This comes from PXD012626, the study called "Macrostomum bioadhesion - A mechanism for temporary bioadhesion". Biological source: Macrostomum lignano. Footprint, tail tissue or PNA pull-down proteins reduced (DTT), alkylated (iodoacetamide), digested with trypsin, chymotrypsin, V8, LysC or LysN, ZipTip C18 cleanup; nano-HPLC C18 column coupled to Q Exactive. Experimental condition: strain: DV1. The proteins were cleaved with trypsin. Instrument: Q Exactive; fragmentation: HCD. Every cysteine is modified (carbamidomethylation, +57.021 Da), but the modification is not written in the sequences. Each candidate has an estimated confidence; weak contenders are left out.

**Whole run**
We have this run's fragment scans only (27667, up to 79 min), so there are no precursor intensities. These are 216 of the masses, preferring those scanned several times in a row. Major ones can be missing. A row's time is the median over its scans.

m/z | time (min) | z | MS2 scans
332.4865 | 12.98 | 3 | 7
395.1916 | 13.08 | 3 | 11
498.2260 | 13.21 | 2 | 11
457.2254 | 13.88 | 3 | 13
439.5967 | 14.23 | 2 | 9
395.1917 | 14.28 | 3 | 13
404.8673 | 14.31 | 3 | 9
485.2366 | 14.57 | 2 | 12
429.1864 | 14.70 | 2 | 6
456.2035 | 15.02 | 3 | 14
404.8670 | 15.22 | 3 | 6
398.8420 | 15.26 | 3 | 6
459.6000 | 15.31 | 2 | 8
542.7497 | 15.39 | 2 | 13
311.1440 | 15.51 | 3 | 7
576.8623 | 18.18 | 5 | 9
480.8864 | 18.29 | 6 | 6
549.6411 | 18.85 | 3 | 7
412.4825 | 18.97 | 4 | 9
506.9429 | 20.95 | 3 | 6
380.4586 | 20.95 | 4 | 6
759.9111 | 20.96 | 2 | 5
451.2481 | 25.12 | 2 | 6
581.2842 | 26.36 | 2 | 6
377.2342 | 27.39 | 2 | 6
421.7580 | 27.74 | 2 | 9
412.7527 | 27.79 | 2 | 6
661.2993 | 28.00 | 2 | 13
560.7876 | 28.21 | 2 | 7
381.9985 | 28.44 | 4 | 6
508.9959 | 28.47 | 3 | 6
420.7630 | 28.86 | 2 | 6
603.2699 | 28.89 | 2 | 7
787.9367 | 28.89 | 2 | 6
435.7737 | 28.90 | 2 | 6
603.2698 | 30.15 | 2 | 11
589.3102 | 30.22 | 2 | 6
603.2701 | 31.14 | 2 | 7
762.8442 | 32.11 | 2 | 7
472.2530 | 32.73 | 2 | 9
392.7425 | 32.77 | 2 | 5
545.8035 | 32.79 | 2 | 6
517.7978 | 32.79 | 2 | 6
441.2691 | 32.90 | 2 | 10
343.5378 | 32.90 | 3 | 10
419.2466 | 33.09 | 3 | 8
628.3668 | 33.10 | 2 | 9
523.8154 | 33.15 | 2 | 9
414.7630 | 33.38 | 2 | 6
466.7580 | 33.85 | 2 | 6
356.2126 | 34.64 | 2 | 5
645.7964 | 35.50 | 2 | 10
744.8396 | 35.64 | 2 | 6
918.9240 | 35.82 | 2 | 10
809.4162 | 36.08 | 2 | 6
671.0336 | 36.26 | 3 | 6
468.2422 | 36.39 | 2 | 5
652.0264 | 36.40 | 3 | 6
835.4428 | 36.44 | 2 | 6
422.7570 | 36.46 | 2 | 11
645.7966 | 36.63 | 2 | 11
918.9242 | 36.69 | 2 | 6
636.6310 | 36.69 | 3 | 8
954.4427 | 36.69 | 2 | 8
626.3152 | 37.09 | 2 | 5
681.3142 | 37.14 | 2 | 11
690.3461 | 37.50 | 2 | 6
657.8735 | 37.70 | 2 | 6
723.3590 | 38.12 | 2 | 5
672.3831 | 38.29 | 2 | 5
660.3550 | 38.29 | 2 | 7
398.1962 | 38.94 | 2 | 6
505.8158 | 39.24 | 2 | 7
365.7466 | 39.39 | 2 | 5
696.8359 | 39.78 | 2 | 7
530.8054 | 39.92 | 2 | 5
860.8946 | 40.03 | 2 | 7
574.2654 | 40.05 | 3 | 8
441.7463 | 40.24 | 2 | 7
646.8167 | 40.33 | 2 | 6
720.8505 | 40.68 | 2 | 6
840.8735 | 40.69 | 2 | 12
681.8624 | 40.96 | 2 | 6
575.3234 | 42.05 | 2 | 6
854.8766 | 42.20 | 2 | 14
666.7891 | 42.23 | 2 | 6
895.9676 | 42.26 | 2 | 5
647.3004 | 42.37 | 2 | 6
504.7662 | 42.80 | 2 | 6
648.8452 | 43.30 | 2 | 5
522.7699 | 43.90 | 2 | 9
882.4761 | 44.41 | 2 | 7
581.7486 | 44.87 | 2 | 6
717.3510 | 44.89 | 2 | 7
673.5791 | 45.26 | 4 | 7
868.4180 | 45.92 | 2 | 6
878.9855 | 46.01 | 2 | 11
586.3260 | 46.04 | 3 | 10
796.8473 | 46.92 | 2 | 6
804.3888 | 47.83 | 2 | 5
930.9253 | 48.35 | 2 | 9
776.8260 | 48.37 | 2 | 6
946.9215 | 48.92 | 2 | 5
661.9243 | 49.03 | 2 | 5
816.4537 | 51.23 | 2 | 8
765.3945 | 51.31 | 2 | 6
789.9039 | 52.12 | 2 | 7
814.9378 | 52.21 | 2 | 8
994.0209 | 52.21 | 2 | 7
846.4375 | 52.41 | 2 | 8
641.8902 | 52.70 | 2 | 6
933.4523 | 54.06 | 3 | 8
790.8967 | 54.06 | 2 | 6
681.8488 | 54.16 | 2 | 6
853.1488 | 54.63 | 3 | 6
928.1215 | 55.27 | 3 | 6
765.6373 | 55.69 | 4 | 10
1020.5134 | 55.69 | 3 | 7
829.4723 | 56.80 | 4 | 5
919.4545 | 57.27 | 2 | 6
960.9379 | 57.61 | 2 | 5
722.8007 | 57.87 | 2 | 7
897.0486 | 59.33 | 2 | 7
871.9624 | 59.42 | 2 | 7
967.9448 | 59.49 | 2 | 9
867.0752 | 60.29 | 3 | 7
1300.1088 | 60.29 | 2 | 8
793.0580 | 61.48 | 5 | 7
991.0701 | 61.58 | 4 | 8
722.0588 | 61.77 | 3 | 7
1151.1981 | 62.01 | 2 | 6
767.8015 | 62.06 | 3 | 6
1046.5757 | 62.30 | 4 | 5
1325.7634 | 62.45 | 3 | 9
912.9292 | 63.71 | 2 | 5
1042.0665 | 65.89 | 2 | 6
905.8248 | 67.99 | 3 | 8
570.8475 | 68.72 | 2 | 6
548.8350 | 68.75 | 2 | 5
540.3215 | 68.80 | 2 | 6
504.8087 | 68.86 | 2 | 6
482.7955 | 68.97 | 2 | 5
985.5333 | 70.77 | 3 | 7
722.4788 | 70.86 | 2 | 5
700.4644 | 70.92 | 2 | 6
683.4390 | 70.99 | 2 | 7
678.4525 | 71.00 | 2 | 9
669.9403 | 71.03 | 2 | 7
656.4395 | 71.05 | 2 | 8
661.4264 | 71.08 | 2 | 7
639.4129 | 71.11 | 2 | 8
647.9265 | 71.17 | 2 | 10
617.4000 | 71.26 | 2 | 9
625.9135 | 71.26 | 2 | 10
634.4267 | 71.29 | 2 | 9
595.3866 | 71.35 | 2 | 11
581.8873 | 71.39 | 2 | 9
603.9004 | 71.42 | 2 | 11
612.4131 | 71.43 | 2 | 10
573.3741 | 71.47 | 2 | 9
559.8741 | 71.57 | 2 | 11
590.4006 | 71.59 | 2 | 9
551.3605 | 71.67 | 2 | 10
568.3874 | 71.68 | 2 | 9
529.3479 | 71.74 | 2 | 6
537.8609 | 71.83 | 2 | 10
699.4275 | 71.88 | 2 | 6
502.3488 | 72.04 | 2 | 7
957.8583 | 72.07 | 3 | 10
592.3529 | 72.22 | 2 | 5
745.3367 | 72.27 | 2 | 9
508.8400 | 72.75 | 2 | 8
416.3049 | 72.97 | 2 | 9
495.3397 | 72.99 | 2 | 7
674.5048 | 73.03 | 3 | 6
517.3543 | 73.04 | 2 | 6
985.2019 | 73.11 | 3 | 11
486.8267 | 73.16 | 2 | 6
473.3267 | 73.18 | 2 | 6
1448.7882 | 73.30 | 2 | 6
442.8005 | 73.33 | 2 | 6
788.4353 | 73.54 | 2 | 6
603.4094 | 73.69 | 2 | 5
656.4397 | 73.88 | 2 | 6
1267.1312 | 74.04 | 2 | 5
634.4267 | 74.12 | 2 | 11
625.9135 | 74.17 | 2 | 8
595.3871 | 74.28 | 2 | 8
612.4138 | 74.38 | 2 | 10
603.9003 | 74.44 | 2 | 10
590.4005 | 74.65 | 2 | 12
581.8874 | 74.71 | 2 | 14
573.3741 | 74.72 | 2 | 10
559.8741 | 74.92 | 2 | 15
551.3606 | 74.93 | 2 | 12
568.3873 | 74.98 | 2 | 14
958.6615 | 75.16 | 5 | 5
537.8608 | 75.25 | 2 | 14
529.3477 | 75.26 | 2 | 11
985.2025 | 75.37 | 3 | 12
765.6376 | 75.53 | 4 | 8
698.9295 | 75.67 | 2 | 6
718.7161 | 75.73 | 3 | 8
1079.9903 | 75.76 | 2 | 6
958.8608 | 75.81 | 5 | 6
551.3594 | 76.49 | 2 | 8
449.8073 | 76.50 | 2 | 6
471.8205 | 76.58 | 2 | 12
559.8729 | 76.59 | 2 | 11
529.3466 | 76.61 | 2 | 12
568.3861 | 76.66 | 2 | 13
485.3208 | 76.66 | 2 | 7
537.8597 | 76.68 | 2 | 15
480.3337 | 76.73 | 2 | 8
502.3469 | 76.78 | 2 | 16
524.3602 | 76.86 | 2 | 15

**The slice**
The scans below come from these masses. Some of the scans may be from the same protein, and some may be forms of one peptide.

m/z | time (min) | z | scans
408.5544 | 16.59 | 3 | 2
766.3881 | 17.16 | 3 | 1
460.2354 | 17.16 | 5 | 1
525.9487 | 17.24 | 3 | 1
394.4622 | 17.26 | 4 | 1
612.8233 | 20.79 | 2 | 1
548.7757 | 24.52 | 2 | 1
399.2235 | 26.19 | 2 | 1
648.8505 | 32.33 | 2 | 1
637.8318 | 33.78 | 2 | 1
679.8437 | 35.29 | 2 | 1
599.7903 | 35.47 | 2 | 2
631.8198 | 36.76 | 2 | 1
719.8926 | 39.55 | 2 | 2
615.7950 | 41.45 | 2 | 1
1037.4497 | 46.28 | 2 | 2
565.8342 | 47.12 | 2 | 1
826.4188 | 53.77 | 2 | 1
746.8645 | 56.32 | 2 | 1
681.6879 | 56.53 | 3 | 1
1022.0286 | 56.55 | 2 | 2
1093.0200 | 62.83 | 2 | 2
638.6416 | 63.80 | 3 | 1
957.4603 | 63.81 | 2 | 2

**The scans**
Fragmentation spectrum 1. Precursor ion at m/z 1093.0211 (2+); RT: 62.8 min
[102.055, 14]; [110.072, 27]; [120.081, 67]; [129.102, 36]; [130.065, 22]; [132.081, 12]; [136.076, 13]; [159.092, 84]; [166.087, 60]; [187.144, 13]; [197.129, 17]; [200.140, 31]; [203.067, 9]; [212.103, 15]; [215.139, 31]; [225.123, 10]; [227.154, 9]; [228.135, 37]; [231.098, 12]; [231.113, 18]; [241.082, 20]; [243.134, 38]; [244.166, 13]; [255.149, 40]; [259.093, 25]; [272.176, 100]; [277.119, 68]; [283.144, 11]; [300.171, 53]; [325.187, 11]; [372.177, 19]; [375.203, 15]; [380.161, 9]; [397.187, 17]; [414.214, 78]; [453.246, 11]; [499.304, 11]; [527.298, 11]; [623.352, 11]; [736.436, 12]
Peak assignments: y1 (166.087), b2 (300.171), b3 (414.214), b4 (527.298), y2-H2O (277.119), b3-NH3 (397.187), a2 (272.176), a4 (499.304), internal-TI-CO (187.144), internal-TI-H2O (197.129), internal-LN-CO (200.140), internal-TI (215.139), internal-IE-H2O (225.123), internal-LN (228.135), internal-EE-CO (231.098), internal-EE-H2O (241.082), internal-IE (243.134), internal-EE (259.093), internal-ELE (372.177), internal-NLF (375.203), imm. E (102.055), imm. F (120.081), imm. W (159.092)
Best candidate: WLNLFDEDKSGTIELEEF
Estimated probability: 0.60
Source protein: EF-hand domain-containing protein (A0A1I8HJC6), if the peptide is right

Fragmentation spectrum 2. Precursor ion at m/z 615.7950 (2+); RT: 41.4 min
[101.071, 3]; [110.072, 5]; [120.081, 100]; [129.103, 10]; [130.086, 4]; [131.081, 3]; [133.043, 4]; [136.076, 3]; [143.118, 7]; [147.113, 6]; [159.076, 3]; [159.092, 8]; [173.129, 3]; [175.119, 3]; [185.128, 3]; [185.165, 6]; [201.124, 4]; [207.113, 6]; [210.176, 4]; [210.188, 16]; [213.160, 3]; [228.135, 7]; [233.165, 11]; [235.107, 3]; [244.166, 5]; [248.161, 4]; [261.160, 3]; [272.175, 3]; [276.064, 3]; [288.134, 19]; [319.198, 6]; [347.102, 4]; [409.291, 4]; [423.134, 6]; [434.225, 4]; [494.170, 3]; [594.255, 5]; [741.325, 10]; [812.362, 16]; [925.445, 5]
Peak assignments: y1 (147.113), y2 (248.161), y3 (319.198), y4 (434.225), y5 (594.255), y6 (741.325), y7 (812.362), y8 (925.445), b2 (159.076), y1-H2O (129.103), y1-NH3 (130.086), b3-H2O (288.134), a2 (131.081), internal-LA (185.128), internal-SF-CO (207.113), internal-FL-CO (233.165), internal-SF (235.107), internal-FL (261.160), internal-CD (276.064), internal-CDA (347.102), internal-FCD (423.134), internal-AFCD (494.170), imm. F (120.081), imm. C(cam) (133.043)
Best candidate: ASFLAFCDATK
Estimated probability: 0.99
Source protein: FH2 domain-containing protein (A0A1I8GE80)

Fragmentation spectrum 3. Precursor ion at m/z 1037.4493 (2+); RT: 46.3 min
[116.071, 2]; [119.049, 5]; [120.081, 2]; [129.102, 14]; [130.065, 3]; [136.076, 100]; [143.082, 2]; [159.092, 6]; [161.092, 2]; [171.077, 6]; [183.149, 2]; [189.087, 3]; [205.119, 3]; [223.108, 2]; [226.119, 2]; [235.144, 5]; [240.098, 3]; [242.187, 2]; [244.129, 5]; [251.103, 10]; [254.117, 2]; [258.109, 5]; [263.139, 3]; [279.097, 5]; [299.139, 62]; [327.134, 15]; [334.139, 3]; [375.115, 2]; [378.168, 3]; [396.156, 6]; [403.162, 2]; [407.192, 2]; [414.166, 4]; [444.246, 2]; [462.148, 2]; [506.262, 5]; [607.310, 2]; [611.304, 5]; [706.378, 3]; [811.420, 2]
Peak assignments: no ion series assigned
Best candidate: no reliable match

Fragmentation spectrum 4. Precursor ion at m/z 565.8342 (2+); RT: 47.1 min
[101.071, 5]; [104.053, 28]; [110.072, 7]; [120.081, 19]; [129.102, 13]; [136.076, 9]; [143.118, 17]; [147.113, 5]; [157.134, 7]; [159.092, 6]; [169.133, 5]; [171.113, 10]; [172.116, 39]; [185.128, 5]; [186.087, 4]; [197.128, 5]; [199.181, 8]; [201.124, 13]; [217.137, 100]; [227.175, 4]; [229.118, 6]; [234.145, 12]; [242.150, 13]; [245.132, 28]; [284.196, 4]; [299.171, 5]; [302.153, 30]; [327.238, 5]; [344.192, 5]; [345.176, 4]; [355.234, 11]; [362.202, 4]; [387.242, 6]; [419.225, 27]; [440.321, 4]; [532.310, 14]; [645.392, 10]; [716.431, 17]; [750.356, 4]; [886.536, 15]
Peak assignments: y1 (147.113), y2 (234.145), y3 (362.202), y4 (419.225), y5 (532.310), y6 (645.392), y7 (716.431), y9 (886.536), b2 (245.132), b3 (302.153), y1-H2O (129.102), y3-H2O (344.192), y3-NH3 (345.176), a2 (217.137), internal-LG-CO (143.118), internal-IA-CO (157.134), internal-LG (171.113), internal-IA (185.128), internal-GQ (186.087), internal-LL-CO (199.181), internal-LL (227.175), internal-GIA (242.150), internal-LGI (284.196), internal-LGQ (299.171), internal-LGIA (355.234), imm. Q (101.071), imm. M (104.053)
Best candidate: MLGIALLGQSK
Estimated probability: 0.99
Source protein: TPR_REGION domain-containing protein (A0A1I8GFV9)

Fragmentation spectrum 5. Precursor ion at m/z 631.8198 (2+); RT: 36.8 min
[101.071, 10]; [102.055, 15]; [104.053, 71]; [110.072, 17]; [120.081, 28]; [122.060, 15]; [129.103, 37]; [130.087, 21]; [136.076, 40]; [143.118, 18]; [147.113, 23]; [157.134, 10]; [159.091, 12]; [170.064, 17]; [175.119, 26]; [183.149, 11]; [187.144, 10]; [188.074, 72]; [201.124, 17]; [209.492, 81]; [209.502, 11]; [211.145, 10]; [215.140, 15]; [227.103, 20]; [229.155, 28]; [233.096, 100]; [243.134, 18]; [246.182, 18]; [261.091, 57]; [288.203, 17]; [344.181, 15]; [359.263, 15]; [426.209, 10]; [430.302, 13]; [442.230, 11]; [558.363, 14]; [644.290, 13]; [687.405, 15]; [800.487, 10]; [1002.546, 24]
Peak assignments: y1 (147.113), y2 (246.182), y3 (359.263), y4 (430.302), y5 (558.363), y6 (687.405), y7 (800.487), y9 (1002.546), b2 (261.091), y1-H2O (129.103), y1-NH3 (130.087), y2-NH3 (229.155), a2 (233.096), internal-LE-CO (215.140), internal-LE (243.134), internal-LEQA (442.230), imm. Q (101.071), imm. E (102.055), imm. M (104.053)
Best candidate: MESDLEQALVK
Estimated probability: 0.99
Source protein: TPR_REGION domain-containing protein (A0A1I8GFV9)

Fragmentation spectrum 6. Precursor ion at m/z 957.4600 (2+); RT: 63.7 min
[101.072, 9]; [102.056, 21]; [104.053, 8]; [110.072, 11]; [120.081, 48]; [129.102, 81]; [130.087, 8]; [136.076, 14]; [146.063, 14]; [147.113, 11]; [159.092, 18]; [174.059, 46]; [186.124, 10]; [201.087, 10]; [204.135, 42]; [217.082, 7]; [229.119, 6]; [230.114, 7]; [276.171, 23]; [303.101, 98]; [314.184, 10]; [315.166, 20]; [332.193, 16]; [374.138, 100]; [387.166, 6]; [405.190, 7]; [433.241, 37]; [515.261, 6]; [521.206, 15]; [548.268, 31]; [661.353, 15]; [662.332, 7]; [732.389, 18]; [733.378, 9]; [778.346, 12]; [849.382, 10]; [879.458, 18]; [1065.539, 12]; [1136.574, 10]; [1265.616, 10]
Peak assignments: y1 (147.113), y2 (204.135), y3 (332.193), y4 (433.241), y5 (548.268), y6 (661.353), y7 (732.389), y8 (879.458), y9 (1065.539), y10 (1136.574), y11 (1265.616), b1 (174.059), b2 (303.101), b3 (374.138), b4 (521.206), b6 (778.346), b7 (849.382), y1-H2O (129.102), y1-NH3 (130.087), y2-H2O (186.124), y3-H2O (314.184), y3-NH3 (315.166), a1 (146.063), internal-EA (201.087), internal-DT (217.082), internal-ID (229.119), internal-TQ (230.114), internal-FK (276.171), internal-EAW (387.166), internal-AWF (405.190), internal-KEAW (515.261), imm. Q (101.072), imm. E (102.056), imm. M (104.053), imm. F (120.081), imm. W (159.092)
Best candidate: (+42.01)-MEAFKEAWFAIDTQGK
Estimated probability: 0.99
Source protein: EF-hand domain-containing protein (A0A1I8HJC6)

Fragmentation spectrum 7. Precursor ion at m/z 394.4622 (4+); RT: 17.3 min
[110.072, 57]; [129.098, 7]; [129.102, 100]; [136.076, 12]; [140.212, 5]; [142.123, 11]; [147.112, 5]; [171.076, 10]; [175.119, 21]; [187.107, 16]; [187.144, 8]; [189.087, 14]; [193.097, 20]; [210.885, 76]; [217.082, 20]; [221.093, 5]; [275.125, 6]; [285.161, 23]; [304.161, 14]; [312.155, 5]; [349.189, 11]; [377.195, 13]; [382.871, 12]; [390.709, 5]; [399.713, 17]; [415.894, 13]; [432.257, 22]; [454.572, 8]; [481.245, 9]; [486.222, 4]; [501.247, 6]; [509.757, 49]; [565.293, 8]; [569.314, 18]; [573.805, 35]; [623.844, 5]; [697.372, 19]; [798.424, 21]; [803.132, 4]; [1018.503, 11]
Peak assignments: y1 (175.119), y2 (304.161), y3 (432.257), y4 (569.314), y4^2 (285.161), y6 (697.372), y6^2 (349.189), y7 (798.424), y7^2 (399.713), y8^2 (481.245), y9 (1018.503), y9^2 (509.757), y10^2 (573.805), y10^3 (382.871), y11^3 (415.894), y7-H2O^2 (390.709), y9-NH3^2 (501.247), y10-NH3^2 (565.293), b3-H2O (312.155), a2 (187.144), internal-TD-CO (189.087), internal-GY-CO (193.097), internal-TD (217.082), internal-GY (221.093), imm. H (110.072), imm. Y (136.076)
Best candidate: LTDVKGYTGAHKER
Estimated probability: 0.99
Source protein: FH2 domain-containing protein (A0A1I8GE80)

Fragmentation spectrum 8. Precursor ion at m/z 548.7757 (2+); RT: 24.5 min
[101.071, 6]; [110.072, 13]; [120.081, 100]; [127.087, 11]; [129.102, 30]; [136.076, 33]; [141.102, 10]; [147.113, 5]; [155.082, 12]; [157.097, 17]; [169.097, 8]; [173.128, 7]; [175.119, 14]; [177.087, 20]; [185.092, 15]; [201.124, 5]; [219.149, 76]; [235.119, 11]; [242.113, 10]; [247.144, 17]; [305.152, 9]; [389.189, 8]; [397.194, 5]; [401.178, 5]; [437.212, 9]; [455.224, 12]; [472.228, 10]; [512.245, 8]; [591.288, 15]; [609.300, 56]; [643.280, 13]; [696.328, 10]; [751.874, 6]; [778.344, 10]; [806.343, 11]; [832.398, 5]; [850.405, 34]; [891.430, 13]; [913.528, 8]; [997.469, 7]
Peak assignments: y4 (455.224), y5 (512.245), y6 (609.300), y6^2 (305.152), y7 (696.328), y8^2 (397.194), y9 (850.405), y10 (997.469), b2 (247.144), y4-H2O (437.212), y6-H2O (591.288), y9-H2O (832.398), a2 (219.149), internal-GP-CO (127.087), internal-GP (155.082), internal-PS-CO (157.097), internal-PS (185.092), internal-PH (235.119), internal-GPS (242.113), internal-PGPH (389.189), imm. H (110.072), imm. F (120.081)
Best candidate: VFGPSPGPHTT
Estimated probability: 0.99
Source protein: Reticulocalbin-3 (A0A1I8H5M9)

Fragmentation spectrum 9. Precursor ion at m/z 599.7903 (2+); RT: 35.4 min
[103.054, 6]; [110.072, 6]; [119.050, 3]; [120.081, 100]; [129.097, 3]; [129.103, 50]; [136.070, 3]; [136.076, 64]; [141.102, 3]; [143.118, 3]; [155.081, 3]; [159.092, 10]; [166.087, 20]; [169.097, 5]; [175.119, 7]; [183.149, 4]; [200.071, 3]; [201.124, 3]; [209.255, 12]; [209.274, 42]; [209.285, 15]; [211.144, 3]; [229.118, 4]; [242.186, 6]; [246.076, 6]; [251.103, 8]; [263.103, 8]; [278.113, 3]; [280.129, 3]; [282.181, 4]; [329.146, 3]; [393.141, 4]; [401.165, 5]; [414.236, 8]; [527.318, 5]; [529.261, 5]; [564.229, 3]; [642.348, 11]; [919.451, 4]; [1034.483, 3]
Peak assignments: y1 (166.087), y2 (280.129), b2 (242.186), b4 (414.236), b5 (527.318), b6 (642.348), b8 (919.451), y2-NH3 (263.103), b3-NH3 (282.181), internal-DL-CO (201.124), internal-DL (229.118), internal-YN (278.113), internal-DYN (393.141), internal-GDLD (401.165), imm. F (120.081), imm. Y (136.076)
Best candidate: LKGDLDYNNF
Estimated probability: 0.99
Source protein: FH2 domain-containing protein (A0A1I8GE80)

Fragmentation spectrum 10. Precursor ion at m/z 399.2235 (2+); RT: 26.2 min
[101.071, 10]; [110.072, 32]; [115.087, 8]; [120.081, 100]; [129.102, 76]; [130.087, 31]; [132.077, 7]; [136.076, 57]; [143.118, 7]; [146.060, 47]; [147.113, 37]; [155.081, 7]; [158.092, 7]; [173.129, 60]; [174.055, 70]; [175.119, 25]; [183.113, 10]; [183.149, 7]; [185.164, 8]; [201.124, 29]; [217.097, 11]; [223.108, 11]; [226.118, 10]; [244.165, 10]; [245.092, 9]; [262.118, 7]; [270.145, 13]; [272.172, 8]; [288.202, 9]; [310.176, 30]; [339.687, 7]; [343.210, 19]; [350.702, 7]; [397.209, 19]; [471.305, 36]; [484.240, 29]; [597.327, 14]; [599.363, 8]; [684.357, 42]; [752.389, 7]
Peak assignments: y1 (147.113), y2 (310.176), y3 (397.209), y4 (484.240), y5 (597.327), y6 (684.357), b2 (201.124), y1-H2O (129.102), y1-NH3 (130.087), b2-H2O (183.113), a2 (173.129), imm. Y (136.076)
Best candidate: ISISSYK
Estimated probability: 0.99
Source protein: FH2 domain-containing protein (A0A1I8GE80)

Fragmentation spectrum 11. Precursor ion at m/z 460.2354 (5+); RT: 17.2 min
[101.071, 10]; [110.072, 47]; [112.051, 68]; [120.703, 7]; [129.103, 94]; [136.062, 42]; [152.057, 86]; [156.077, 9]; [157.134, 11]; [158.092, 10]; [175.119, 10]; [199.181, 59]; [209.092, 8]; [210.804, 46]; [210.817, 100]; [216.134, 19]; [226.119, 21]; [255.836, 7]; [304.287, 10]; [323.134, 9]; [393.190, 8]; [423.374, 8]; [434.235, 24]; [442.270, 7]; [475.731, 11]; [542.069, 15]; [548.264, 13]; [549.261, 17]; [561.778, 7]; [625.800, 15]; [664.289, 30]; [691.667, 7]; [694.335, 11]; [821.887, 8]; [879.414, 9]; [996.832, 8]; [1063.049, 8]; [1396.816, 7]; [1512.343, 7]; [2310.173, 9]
Peak assignments: y1 (175.119), y4 (434.235), y5 (549.261), y6 (664.289), y8 (879.414), y9^2 (475.731), y11^2 (561.778), y13^2 (625.800), y14^2 (694.335), y17^2 (821.887), y17^3 (548.264), y1-NH3 (158.092), a2 (199.181), internal-PSAH (393.190), imm. H (110.072)
Best candidate: LIADNKPSAHGATAASKDDATSR
Estimated probability: 0.90
Source protein: FH2 domain-containing protein (A0A1I8GE80)

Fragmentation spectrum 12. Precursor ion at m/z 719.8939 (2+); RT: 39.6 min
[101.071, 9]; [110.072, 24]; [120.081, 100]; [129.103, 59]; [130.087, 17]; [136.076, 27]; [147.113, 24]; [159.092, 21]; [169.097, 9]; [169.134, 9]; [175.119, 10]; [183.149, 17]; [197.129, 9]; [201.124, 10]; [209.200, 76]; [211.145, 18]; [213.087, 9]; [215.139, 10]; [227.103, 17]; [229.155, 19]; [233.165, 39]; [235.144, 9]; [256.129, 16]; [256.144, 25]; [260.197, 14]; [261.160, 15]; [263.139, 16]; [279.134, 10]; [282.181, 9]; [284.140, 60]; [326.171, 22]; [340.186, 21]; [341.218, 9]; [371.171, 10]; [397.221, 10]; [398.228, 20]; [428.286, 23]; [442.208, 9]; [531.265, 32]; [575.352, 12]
Peak assignments: y1 (147.113), y2 (260.197), y4 (428.286), y5 (575.352), b2 (261.160), y1-H2O (129.103), y1-NH3 (130.087), a2 (233.165), internal-PAL (282.181), imm. F (120.081)
Best candidate: IFTDCKVFPALK
Estimated probability: 0.90
Source protein: FH2 domain-containing protein (A0A1I8GE80)

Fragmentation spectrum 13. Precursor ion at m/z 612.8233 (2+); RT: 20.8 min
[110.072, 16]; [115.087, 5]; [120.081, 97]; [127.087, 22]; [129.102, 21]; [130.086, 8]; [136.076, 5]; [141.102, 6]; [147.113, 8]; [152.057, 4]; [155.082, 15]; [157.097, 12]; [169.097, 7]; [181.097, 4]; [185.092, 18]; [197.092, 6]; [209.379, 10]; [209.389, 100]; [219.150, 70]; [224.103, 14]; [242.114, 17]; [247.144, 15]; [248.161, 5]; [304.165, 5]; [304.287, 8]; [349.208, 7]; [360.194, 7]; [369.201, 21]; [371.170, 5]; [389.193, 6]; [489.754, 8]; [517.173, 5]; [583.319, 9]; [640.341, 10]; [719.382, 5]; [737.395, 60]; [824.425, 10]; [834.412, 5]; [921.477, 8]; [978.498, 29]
Against scan 8, this peptide measures about 128.10 Da heavier. Shared peaks include that scan's b2. Moved by the same mass, divided by the ion's charge: scan 8's y4 to 583.319 (y5 here), y5 to 640.341 (y6 here), y6 to 737.395 (y7 here), y6^2 to 369.201 (y7^2 here), y7 to 824.425 (y8 here).
Peak assignments: y1 (147.113), y2 (248.161), y3 (349.208), y5 (583.319), y6 (640.341), y7 (737.395), y7^2 (369.201), y8 (824.425), y9 (921.477), y10 (978.498), y10^2 (489.754), b2 (247.144), b3 (304.165), y1-H2O (129.102), y1-NH3 (130.086), y7-H2O (719.382), y7-H2O^2 (360.194), a2 (219.150), internal-GP-CO (127.087), internal-GP (155.082), internal-PS-CO (157.097), internal-PS (185.092), internal-GPS-H2O (224.103), internal-GPS (242.114), internal-PGPH (389.193), imm. H (110.072), imm. F (120.081)
Best candidate: VFGPSPGPHTTK
Estimated probability: 0.99
Source protein: Reticulocalbin-3 (A0A1I8H5M9)

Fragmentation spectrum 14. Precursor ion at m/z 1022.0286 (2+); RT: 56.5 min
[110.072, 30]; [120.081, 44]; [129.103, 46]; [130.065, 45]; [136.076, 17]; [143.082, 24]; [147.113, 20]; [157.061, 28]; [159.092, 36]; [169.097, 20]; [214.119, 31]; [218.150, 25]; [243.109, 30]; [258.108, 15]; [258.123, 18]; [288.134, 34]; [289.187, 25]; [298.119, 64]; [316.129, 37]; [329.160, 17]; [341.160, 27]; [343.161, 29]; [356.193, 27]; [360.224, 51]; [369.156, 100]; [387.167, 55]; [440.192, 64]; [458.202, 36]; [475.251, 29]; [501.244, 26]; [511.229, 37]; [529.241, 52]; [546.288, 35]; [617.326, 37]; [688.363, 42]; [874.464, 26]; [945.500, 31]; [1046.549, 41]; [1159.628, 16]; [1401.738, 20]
Peak assignments: y1 (147.113), y2 (218.150), y3 (289.187), y4 (360.224), y5 (475.251), y6 (546.288), y7 (617.326), y8 (688.363), y10 (874.464), y11 (945.500), y12 (1046.549), y13 (1159.628), y15 (1401.738), b2 (316.129), b3 (387.167), b4 (458.202), b5 (529.241), y1-H2O (129.103), b2-H2O (298.119), b3-H2O (369.156), b4-H2O (440.192), b5-H2O (511.229), a2 (288.134), a5 (501.244), internal-AA (143.082), internal-AAA (214.119), internal-NQ (243.109), internal-AAD (258.108), internal-WA (258.123), internal-WAA (329.160), internal-INQ (356.193), imm. W (159.092)
Best candidate: EWAAAINQLTASVAAADAAAK
Estimated probability: 0.99
Source protein: TPR_REGION domain-containing protein (A0A1I8GFV9)

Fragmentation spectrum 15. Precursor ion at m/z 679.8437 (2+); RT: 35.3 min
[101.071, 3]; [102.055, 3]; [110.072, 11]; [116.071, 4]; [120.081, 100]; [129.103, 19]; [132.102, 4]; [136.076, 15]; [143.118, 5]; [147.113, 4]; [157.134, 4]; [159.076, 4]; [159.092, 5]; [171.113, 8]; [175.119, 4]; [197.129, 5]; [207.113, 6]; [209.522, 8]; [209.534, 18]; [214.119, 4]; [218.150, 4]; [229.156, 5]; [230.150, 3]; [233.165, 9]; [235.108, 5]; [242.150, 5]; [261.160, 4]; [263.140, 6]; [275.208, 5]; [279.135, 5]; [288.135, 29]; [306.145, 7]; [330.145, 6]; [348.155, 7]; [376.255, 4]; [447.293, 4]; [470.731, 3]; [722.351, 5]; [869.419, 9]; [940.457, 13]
Against scan 2, this peptide measures about 128.10 Da heavier. Shared peaks include that scan's b2 and y1. Moved by the same mass: scan 2's y2 to 376.255 (y3 here), y3 to 447.293 (y4 here), y5 to 722.351 (y6 here), y6 to 869.419 (y7 here), y7 to 940.457 (y8 here).
Peak assignments: y1 (147.113), y2 (275.208), y3 (376.255), y4 (447.293), y6 (722.351), y7 (869.419), y8 (940.457), y8^2 (470.731), b2 (159.076), b3 (306.145), y1-H2O (129.103), b3-H2O (288.135), internal-SF-CO (207.113), internal-TK (230.150), internal-FL-CO (233.165), internal-SF (235.108), internal-FL (261.160), imm. F (120.081)
Best candidate: ASFLAFCDATKK
Estimated probability: 0.99
Source protein: FH2 domain-containing protein (A0A1I8GE80)

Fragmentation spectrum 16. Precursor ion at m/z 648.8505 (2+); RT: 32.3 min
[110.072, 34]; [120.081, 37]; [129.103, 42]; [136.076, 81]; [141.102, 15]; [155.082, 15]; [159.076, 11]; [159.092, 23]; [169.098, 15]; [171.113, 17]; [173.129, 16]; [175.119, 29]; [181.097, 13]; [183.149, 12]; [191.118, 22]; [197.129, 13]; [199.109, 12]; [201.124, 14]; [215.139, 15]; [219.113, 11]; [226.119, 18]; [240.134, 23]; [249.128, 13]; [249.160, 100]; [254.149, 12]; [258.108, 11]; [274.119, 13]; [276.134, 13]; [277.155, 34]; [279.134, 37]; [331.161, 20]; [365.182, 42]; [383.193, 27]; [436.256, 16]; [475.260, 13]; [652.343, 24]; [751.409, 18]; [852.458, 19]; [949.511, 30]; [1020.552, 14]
Peak assignments: y1 (175.119), y5 (652.343), y6 (751.409), y7 (852.458), y8 (949.511), y8^2 (475.260), y9 (1020.552), b2 (277.155), a2 (249.160), imm. Y (136.076)
Best candidate: YIAPTVYTNVR
Estimated probability: 0.99
Source protein: Aldehyde dehydrogenase (A0A1I8IEZ9)

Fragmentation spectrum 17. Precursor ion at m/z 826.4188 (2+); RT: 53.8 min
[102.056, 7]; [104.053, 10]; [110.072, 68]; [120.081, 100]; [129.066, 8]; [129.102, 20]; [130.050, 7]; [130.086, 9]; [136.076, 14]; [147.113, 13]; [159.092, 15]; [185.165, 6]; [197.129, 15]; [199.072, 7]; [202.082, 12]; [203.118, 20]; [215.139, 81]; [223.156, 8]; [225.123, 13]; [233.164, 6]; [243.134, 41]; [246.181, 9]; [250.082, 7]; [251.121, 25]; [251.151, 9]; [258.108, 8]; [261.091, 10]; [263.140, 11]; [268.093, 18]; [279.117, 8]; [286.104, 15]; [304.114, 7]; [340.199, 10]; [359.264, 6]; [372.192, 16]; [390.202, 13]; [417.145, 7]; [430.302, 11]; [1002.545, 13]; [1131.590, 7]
Relative to scan 5, the neutral mass is about 389.20 Da heavier. The peaks in common include scan 5's y1, y2, y3, y4 and y9.
Peak assignments: y1 (147.113), y2 (246.181), y3 (359.264), y4 (430.302), y9 (1002.545), y10 (1131.590), b2 (243.134), b3 (390.202), y1-H2O (129.102), y1-NH3 (130.086), b2-H2O (225.123), b3-H2O (372.192), a1 (102.056), a2 (215.139), internal-FM-CO (251.121), internal-EQ (258.108), internal-ME (261.091), internal-FM (279.117), imm. M (104.053), imm. F (120.081)
Best candidate: ELFMESDLEQALVK
Estimated probability: 0.99
Source protein: TPR_REGION domain-containing protein (A0A1I8GFV9)

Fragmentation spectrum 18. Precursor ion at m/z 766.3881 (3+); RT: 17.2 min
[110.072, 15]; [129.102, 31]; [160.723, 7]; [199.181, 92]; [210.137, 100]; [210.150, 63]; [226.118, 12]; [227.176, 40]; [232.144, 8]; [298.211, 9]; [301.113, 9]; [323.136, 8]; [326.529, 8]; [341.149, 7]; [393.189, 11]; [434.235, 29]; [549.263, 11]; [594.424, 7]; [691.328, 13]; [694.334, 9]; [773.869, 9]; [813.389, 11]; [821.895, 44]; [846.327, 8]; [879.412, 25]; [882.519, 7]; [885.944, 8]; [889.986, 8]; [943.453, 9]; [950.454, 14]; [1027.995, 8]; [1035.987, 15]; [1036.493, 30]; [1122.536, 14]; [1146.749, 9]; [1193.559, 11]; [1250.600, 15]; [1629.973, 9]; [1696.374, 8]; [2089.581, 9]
Same neutral mass as scan 11, in a different charge state and at about the same time. Recurring here: scan 11's y4, y5, y8, y14^2 and y17^2.
Peak assignments: y4 (434.235), y5 (549.263), y8 (879.412), y9 (950.454), y11 (1122.536), y12 (1193.559), y13 (1250.600), y14^2 (694.334), y17^2 (821.895), y18^2 (885.944), y21^2 (1035.987), b2 (227.176), b3 (298.211), y17-NH3^2 (813.389), a2 (199.181), internal-ADN (301.113), internal-PSAH (393.189), imm. H (110.072), y21^2 13C (1036.493)
Best candidate: LIADNKPSAHGATAASKDDATSR
Estimated probability: 0.99
Source protein: FH2 domain-containing protein (A0A1I8GE80)

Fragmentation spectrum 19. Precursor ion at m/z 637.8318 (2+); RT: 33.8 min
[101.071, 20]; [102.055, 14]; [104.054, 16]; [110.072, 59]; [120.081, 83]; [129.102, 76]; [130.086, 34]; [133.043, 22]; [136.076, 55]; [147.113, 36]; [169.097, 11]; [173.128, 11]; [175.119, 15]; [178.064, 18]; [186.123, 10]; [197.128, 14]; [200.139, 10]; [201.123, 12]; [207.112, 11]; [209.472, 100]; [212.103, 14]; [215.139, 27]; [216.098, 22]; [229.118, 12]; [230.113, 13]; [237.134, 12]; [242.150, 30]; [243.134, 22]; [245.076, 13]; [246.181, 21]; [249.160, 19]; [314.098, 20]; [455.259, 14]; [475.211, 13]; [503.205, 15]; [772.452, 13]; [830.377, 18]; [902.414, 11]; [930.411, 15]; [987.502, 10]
Peak assignments: y1 (147.113), y2 (246.181), y7 (772.452), y8^2 (455.259), b4 (503.205), b8 (930.411), y1-H2O (129.102), y1-NH3 (130.086), a2 (207.112), a4 (475.211), a8 (902.414), imm. M (104.054), imm. H (110.072), imm. F (120.081)
Best candidate: FSMHVVDNVVK
Estimated probability: 0.99
Source protein: Peroxiredoxin-5 (BOX15_Mlig027529g2, A0A267ENN1)

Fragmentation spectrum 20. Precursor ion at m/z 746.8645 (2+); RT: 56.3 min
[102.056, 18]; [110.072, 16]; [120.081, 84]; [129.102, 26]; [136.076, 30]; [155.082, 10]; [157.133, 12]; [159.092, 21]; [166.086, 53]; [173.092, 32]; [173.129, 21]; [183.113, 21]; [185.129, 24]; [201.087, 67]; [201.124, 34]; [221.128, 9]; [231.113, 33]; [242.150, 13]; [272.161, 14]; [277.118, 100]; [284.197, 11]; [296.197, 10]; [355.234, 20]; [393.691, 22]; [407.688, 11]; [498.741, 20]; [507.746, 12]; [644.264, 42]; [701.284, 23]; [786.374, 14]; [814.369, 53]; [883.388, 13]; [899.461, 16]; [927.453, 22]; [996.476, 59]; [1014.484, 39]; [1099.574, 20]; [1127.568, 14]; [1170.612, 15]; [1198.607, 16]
Peak assignments: y1 (166.086), b6 (644.264), b7 (701.284), b8 (814.369), b8^2 (407.688), b9 (927.453), b10 (1014.484), b10^2 (507.746), b11 (1127.568), b12 (1198.607), y2-H2O (277.118), b10-H2O (996.476), b10-H2O^2 (498.741), a8 (786.374), a9 (899.461), a11 (1099.574), a12 (1170.612), internal-LA-CO (157.133), internal-AE-CO (173.092), internal-LS-CO (173.129), internal-LS-H2O (183.113), internal-LA (185.129), internal-AE (201.087), internal-LS (201.124), internal-SLA (272.161), internal-GLL (284.197), imm. E (102.056), imm. F (120.081)
Best candidate: ADRDADGLLSLAEF
Estimated probability: 0.99
Source protein: Reticulocalbin-3 (A0A1I8H5M9)

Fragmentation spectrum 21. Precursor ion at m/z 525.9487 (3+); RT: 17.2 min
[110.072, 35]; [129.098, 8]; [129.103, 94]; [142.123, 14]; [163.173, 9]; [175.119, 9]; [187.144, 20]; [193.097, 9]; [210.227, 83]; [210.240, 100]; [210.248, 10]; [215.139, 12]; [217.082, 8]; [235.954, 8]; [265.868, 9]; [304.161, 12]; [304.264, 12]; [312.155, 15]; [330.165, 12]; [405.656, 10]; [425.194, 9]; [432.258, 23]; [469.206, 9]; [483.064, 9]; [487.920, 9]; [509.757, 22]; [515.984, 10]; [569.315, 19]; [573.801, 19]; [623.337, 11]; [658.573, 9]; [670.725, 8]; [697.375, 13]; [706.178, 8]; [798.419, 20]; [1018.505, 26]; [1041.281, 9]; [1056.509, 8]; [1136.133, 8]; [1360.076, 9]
Peak assignments: y1 (175.119), y2 (304.161), y3 (432.258), y4 (569.315), y6 (697.375), y7 (798.419), y9 (1018.505), y9^2 (509.757), y10^2 (573.801), y11^2 (623.337), y13^3 (487.920), b2 (215.139), b3 (330.165), b3-H2O (312.155), a2 (187.144), imm. H (110.072)
Best candidate: LTDVKGYTGAHKER with an M+1 precursor
Estimated probability: 0.99
Source protein: FH2 domain-containing protein (A0A1I8GE80)

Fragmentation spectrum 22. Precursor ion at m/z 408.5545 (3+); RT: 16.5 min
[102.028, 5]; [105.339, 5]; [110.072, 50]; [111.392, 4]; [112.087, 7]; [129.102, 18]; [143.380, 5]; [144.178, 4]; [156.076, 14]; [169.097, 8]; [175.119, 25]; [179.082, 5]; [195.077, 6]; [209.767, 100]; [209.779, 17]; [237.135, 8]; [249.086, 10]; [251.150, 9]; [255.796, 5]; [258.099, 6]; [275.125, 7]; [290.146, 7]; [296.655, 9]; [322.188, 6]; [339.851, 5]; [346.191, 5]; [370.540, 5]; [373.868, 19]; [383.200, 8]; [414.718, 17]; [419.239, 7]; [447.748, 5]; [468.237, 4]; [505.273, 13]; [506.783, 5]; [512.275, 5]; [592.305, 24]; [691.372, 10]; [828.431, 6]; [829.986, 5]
Peak assignments: y1 (175.119), y2 (290.146), y4 (505.273), y5 (592.305), y5^2 (296.655), y6 (691.372), y6^2 (346.191), y7 (828.431), y7^2 (414.718), y9^2 (506.783), y10^3 (370.540), b2-NH3 (195.077), internal-ALH (322.188), internal-PALH (419.239), imm. H (110.072), imm. R-NH3 (112.087)
Best candidate: NPALHVSSKDR
Estimated probability: 0.99
Source protein: Reticulocalbin-3 (A0A1I8H5M9)

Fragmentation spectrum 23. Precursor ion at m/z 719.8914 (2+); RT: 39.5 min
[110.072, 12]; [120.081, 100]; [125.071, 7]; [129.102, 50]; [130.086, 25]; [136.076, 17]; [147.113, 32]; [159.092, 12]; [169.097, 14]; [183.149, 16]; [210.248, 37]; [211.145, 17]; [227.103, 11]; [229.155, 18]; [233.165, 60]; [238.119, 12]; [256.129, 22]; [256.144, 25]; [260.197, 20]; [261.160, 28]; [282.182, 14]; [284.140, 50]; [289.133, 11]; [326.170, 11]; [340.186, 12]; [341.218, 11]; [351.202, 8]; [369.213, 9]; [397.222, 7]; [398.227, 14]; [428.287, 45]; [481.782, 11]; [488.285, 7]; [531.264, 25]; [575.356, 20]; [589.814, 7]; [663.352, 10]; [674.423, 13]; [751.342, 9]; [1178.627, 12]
The same precursor as scan 12 and at about the same time. Recurring here: scan 12's b2, y1, y2, y4 and y5.
Peak assignments: y1 (147.113), y2 (260.197), y4 (428.287), y5 (575.356), y6 (674.423), y8^2 (481.782), y10 (1178.627), y10^2 (589.814), y11^2 (663.352), b2 (261.160), y1-H2O (129.102), y1-NH3 (130.086), a2 (233.165), internal-PA (169.097), internal-PAL (282.182), internal-CK (289.133), imm. F (120.081)
Best candidate: IFTDCKVFPALK
Estimated probability: 0.99
Source protein: FH2 domain-containing protein (A0A1I8GE80)

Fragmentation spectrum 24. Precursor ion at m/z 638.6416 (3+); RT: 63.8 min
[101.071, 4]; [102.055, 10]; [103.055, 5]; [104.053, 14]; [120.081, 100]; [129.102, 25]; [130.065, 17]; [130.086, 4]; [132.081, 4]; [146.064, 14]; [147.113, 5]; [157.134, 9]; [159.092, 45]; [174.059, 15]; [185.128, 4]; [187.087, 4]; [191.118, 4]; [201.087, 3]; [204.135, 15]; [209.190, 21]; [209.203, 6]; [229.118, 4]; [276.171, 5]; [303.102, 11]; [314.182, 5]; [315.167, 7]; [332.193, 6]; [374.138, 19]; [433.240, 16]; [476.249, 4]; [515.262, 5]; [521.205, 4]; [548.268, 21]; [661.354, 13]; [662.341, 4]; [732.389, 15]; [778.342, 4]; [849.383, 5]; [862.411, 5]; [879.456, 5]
The same neutral mass as scan 6, at another charge and at about the same time. Shared peaks include that scan's y1, y2, y3, y4, y5, y6, y7 and y8.
Peak assignments: y1 (147.113), y2 (204.135), y3 (332.193), y4 (433.240), y5 (548.268), y6 (661.354), y7 (732.389), y8 (879.456), b1 (174.059), b2 (303.102), b3 (374.138), b4 (521.205), b6 (778.342), b7 (849.383), y1-H2O (129.102), y1-NH3 (130.086), y3-H2O (314.182), y3-NH3 (315.167), a1 (146.064), internal-AI-CO (157.134), internal-AI (185.128), internal-EA (201.087), internal-ID (229.118), internal-FK (276.171), internal-EAFK (476.249), internal-KEAW (515.262), imm. Q (101.071), imm. E (102.055), imm. M (104.053), imm. F (120.081), imm. W (159.092)
Best candidate: (+42.01)-MEAFKEAWFAIDTQGK
Estimated probability: 0.99
Source protein: EF-hand domain-containing protein (A0A1I8HJC6)

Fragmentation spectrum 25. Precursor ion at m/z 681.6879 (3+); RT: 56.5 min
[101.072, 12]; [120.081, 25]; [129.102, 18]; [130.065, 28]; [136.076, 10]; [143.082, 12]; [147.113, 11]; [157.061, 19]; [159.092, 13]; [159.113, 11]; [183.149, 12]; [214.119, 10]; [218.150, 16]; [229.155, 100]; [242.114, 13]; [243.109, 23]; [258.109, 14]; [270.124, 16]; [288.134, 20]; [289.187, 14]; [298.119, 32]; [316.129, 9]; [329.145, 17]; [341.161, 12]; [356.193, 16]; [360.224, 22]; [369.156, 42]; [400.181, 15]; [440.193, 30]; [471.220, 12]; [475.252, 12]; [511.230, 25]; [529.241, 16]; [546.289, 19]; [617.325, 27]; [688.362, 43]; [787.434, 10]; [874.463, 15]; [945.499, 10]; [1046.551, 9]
Same neutral mass as scan 14, at another charge and at about the same time. Recurring here: that scan's y4, y5, y6, y7, y8, y10, y11 and y12.
Peak assignments: y1 (147.113), y2 (218.150), y3 (289.187), y4 (360.224), y5 (475.252), y6 (546.289), y7 (617.325), y8 (688.362), y9 (787.434), y10 (874.463), y11 (945.499), y12 (1046.551), b2 (316.129), b5 (529.241), y1-H2O (129.102), b2-H2O (298.119), b3-H2O (369.156), b4-H2O (440.193), b5-H2O (511.230), a2 (288.134), internal-AA (143.082), internal-AAA (214.119), internal-NQ (243.109), internal-AAD (258.109), internal-AAAD (329.145), internal-INQ (356.193), imm. Q (101.072), imm. W (159.092)
Best candidate: EWAAAINQLTASVAAADAAAK
Estimated probability: 0.99
Source protein: TPR_REGION domain-containing protein (A0A1I8GFV9)

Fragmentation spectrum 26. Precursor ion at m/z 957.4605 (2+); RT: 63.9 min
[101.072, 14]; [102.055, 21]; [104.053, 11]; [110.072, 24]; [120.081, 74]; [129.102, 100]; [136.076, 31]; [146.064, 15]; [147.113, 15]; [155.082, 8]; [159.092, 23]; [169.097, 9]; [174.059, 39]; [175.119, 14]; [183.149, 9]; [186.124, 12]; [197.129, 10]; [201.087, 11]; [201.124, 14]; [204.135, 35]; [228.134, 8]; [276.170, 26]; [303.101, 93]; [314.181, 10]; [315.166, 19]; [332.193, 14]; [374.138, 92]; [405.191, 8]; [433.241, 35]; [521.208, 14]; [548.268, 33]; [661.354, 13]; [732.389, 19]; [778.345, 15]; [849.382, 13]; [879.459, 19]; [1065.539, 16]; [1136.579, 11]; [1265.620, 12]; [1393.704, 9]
The same precursor as scan 6 and at about the same time. The peaks in common include that scan's y4, y5, y6, y7, y8, y9, y10 and y11.
Peak assignments: y1 (147.113), y2 (204.135), y3 (332.193), y4 (433.241), y5 (548.268), y6 (661.354), y7 (732.389), y8 (879.459), y9 (1065.539), y10 (1136.579), y11 (1265.620), y12 (1393.704), b1 (174.059), b2 (303.101), b3 (374.138), b4 (521.208), b6 (778.345), b7 (849.382), y1-H2O (129.102), y2-H2O (186.124), y3-H2O (314.181), y3-NH3 (315.166), a1 (146.064), internal-EA (201.087), internal-FK (276.170), internal-AWF (405.191), imm. Q (101.072), imm. E (102.055), imm. M (104.053), imm. F (120.081), imm. W (159.092)
Best candidate: (+42.01)-MEAFKEAWFAIDTQGK
Estimated probability: 0.99
Source protein: EF-hand domain-containing protein (A0A1I8HJC6)

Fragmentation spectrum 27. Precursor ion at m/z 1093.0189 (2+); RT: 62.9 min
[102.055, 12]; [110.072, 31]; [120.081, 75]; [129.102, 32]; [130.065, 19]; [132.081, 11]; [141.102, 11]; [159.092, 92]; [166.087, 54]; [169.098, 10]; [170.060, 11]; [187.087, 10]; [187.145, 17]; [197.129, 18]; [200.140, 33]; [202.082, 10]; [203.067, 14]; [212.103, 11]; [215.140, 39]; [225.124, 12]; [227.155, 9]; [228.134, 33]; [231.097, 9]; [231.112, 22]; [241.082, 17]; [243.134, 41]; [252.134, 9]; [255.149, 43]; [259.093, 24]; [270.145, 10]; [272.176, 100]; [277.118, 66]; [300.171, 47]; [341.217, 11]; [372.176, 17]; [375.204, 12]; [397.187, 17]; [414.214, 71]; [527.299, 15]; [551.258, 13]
Peak assignments: y1 (166.087), b2 (300.171), b3 (414.214), b4 (527.299), y2-H2O (277.118), b3-NH3 (397.187), a2 (272.176), internal-TI-CO (187.145), internal-TI-H2O (197.129), internal-LN-CO (200.140), internal-TI (215.140), internal-IE-H2O (225.124), internal-LN (228.134), internal-EE-CO (231.097), internal-EE-H2O (241.082), internal-IE (243.134), internal-EE (259.093), internal-LNL (341.217), internal-ELE (372.176), internal-NLF (375.204), imm. E (102.055), imm. F (120.081), imm. W (159.092)
Best candidate: WLNLFDEDKSGTIELEEF
Estimated probability: 0.60
Source protein: EF-hand domain-containing protein (A0A1I8HJC6), if the peptide is right

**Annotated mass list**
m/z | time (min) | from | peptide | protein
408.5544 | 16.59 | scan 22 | NPALHVSSKDR | Reticulocalbin-3 (A0A1I8H5M9)
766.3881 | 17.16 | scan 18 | LIADNKPSAHGATAASKDDATSR | FH2 domain-containing protein (A0A1I8GE80)
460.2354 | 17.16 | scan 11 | LIADNKPSAHGATAASKDDATSR | FH2 domain-containing protein (A0A1I8GE80)
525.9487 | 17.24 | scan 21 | LTDVKGYTGAHKER with an M+1 precursor | FH2 domain-containing protein (A0A1I8GE80)
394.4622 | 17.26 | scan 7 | LTDVKGYTGAHKER | FH2 domain-containing protein (A0A1I8GE80)
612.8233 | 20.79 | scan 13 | VFGPSPGPHTTK | Reticulocalbin-3 (A0A1I8H5M9)
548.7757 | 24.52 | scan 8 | VFGPSPGPHTT | Reticulocalbin-3 (A0A1I8H5M9)
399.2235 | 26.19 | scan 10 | ISISSYK | FH2 domain-containing protein (A0A1I8GE80)
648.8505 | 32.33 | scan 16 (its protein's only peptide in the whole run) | YIAPTVYTNVR | Aldehyde dehydrogenase (A0A1I8IEZ9) (rests on one peptide)
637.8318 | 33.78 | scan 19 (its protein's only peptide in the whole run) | FSMHVVDNVVK | Peroxiredoxin-5 (A0A267ENN1) (rests on one peptide)
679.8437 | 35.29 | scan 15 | ASFLAFCDATKK | FH2 domain-containing protein (A0A1I8GE80)
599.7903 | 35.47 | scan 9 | LKGDLDYNNF | FH2 domain-containing protein (A0A1I8GE80)
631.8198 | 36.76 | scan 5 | MESDLEQALVK | TPR_REGION domain-containing protein (A0A1I8GFV9)
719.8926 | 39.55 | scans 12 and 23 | IFTDCKVFPALK | FH2 domain-containing protein (A0A1I8GE80)
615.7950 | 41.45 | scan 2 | ASFLAFCDATK | FH2 domain-containing protein (A0A1I8GE80)
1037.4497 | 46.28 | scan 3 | unknown | -
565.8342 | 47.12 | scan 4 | MLGIALLGQSK | TPR_REGION domain-containing protein (A0A1I8GFV9)
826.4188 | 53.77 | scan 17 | ELFMESDLEQALVK | TPR_REGION domain-containing protein (A0A1I8GFV9)
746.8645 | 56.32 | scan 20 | ADRDADGLLSLAEF | Reticulocalbin-3 (A0A1I8H5M9)
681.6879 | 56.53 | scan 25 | EWAAAINQLTASVAAADAAAK | TPR_REGION domain-containing protein (A0A1I8GFV9)
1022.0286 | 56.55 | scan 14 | EWAAAINQLTASVAAADAAAK | TPR_REGION domain-containing protein (A0A1I8GFV9)
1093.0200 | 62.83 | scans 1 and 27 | WLNLFDEDKSGTIELEEF (uncertain) | EF-hand domain-containing protein (A0A1I8HJC6), if the peptide is right
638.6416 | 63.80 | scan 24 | (+42.01)-MEAFKEAWFAIDTQGK | EF-hand domain-containing protein (A0A1I8HJC6)
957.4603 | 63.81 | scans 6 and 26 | (+42.01)-MEAFKEAWFAIDTQGK | EF-hand domain-containing protein (A0A1I8HJC6)

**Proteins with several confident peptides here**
- Scans 2, 7, 9, 10, 11, 12, 15, 18, 21 and 23: 7 peptides of FH2 domain-containing protein (A0A1I8GE80). These scans cover residues 381-392, 405-416, 424-430, 435-444 and 474-510 of its 549 residues.
- Scans 4, 5, 14, 17 and 25: 4 peptides of TPR_REGION domain-containing protein (A0A1I8GFV9). These scans cover residues 25-38, 72-92 and 115-125 of its 299 residues.
- Scans 8, 13, 20 and 22: 4 peptides of Reticulocalbin-3 (A0A1I8H5M9). These scans cover residues 35-45, 156-167 and 179-192 of its 332 residues.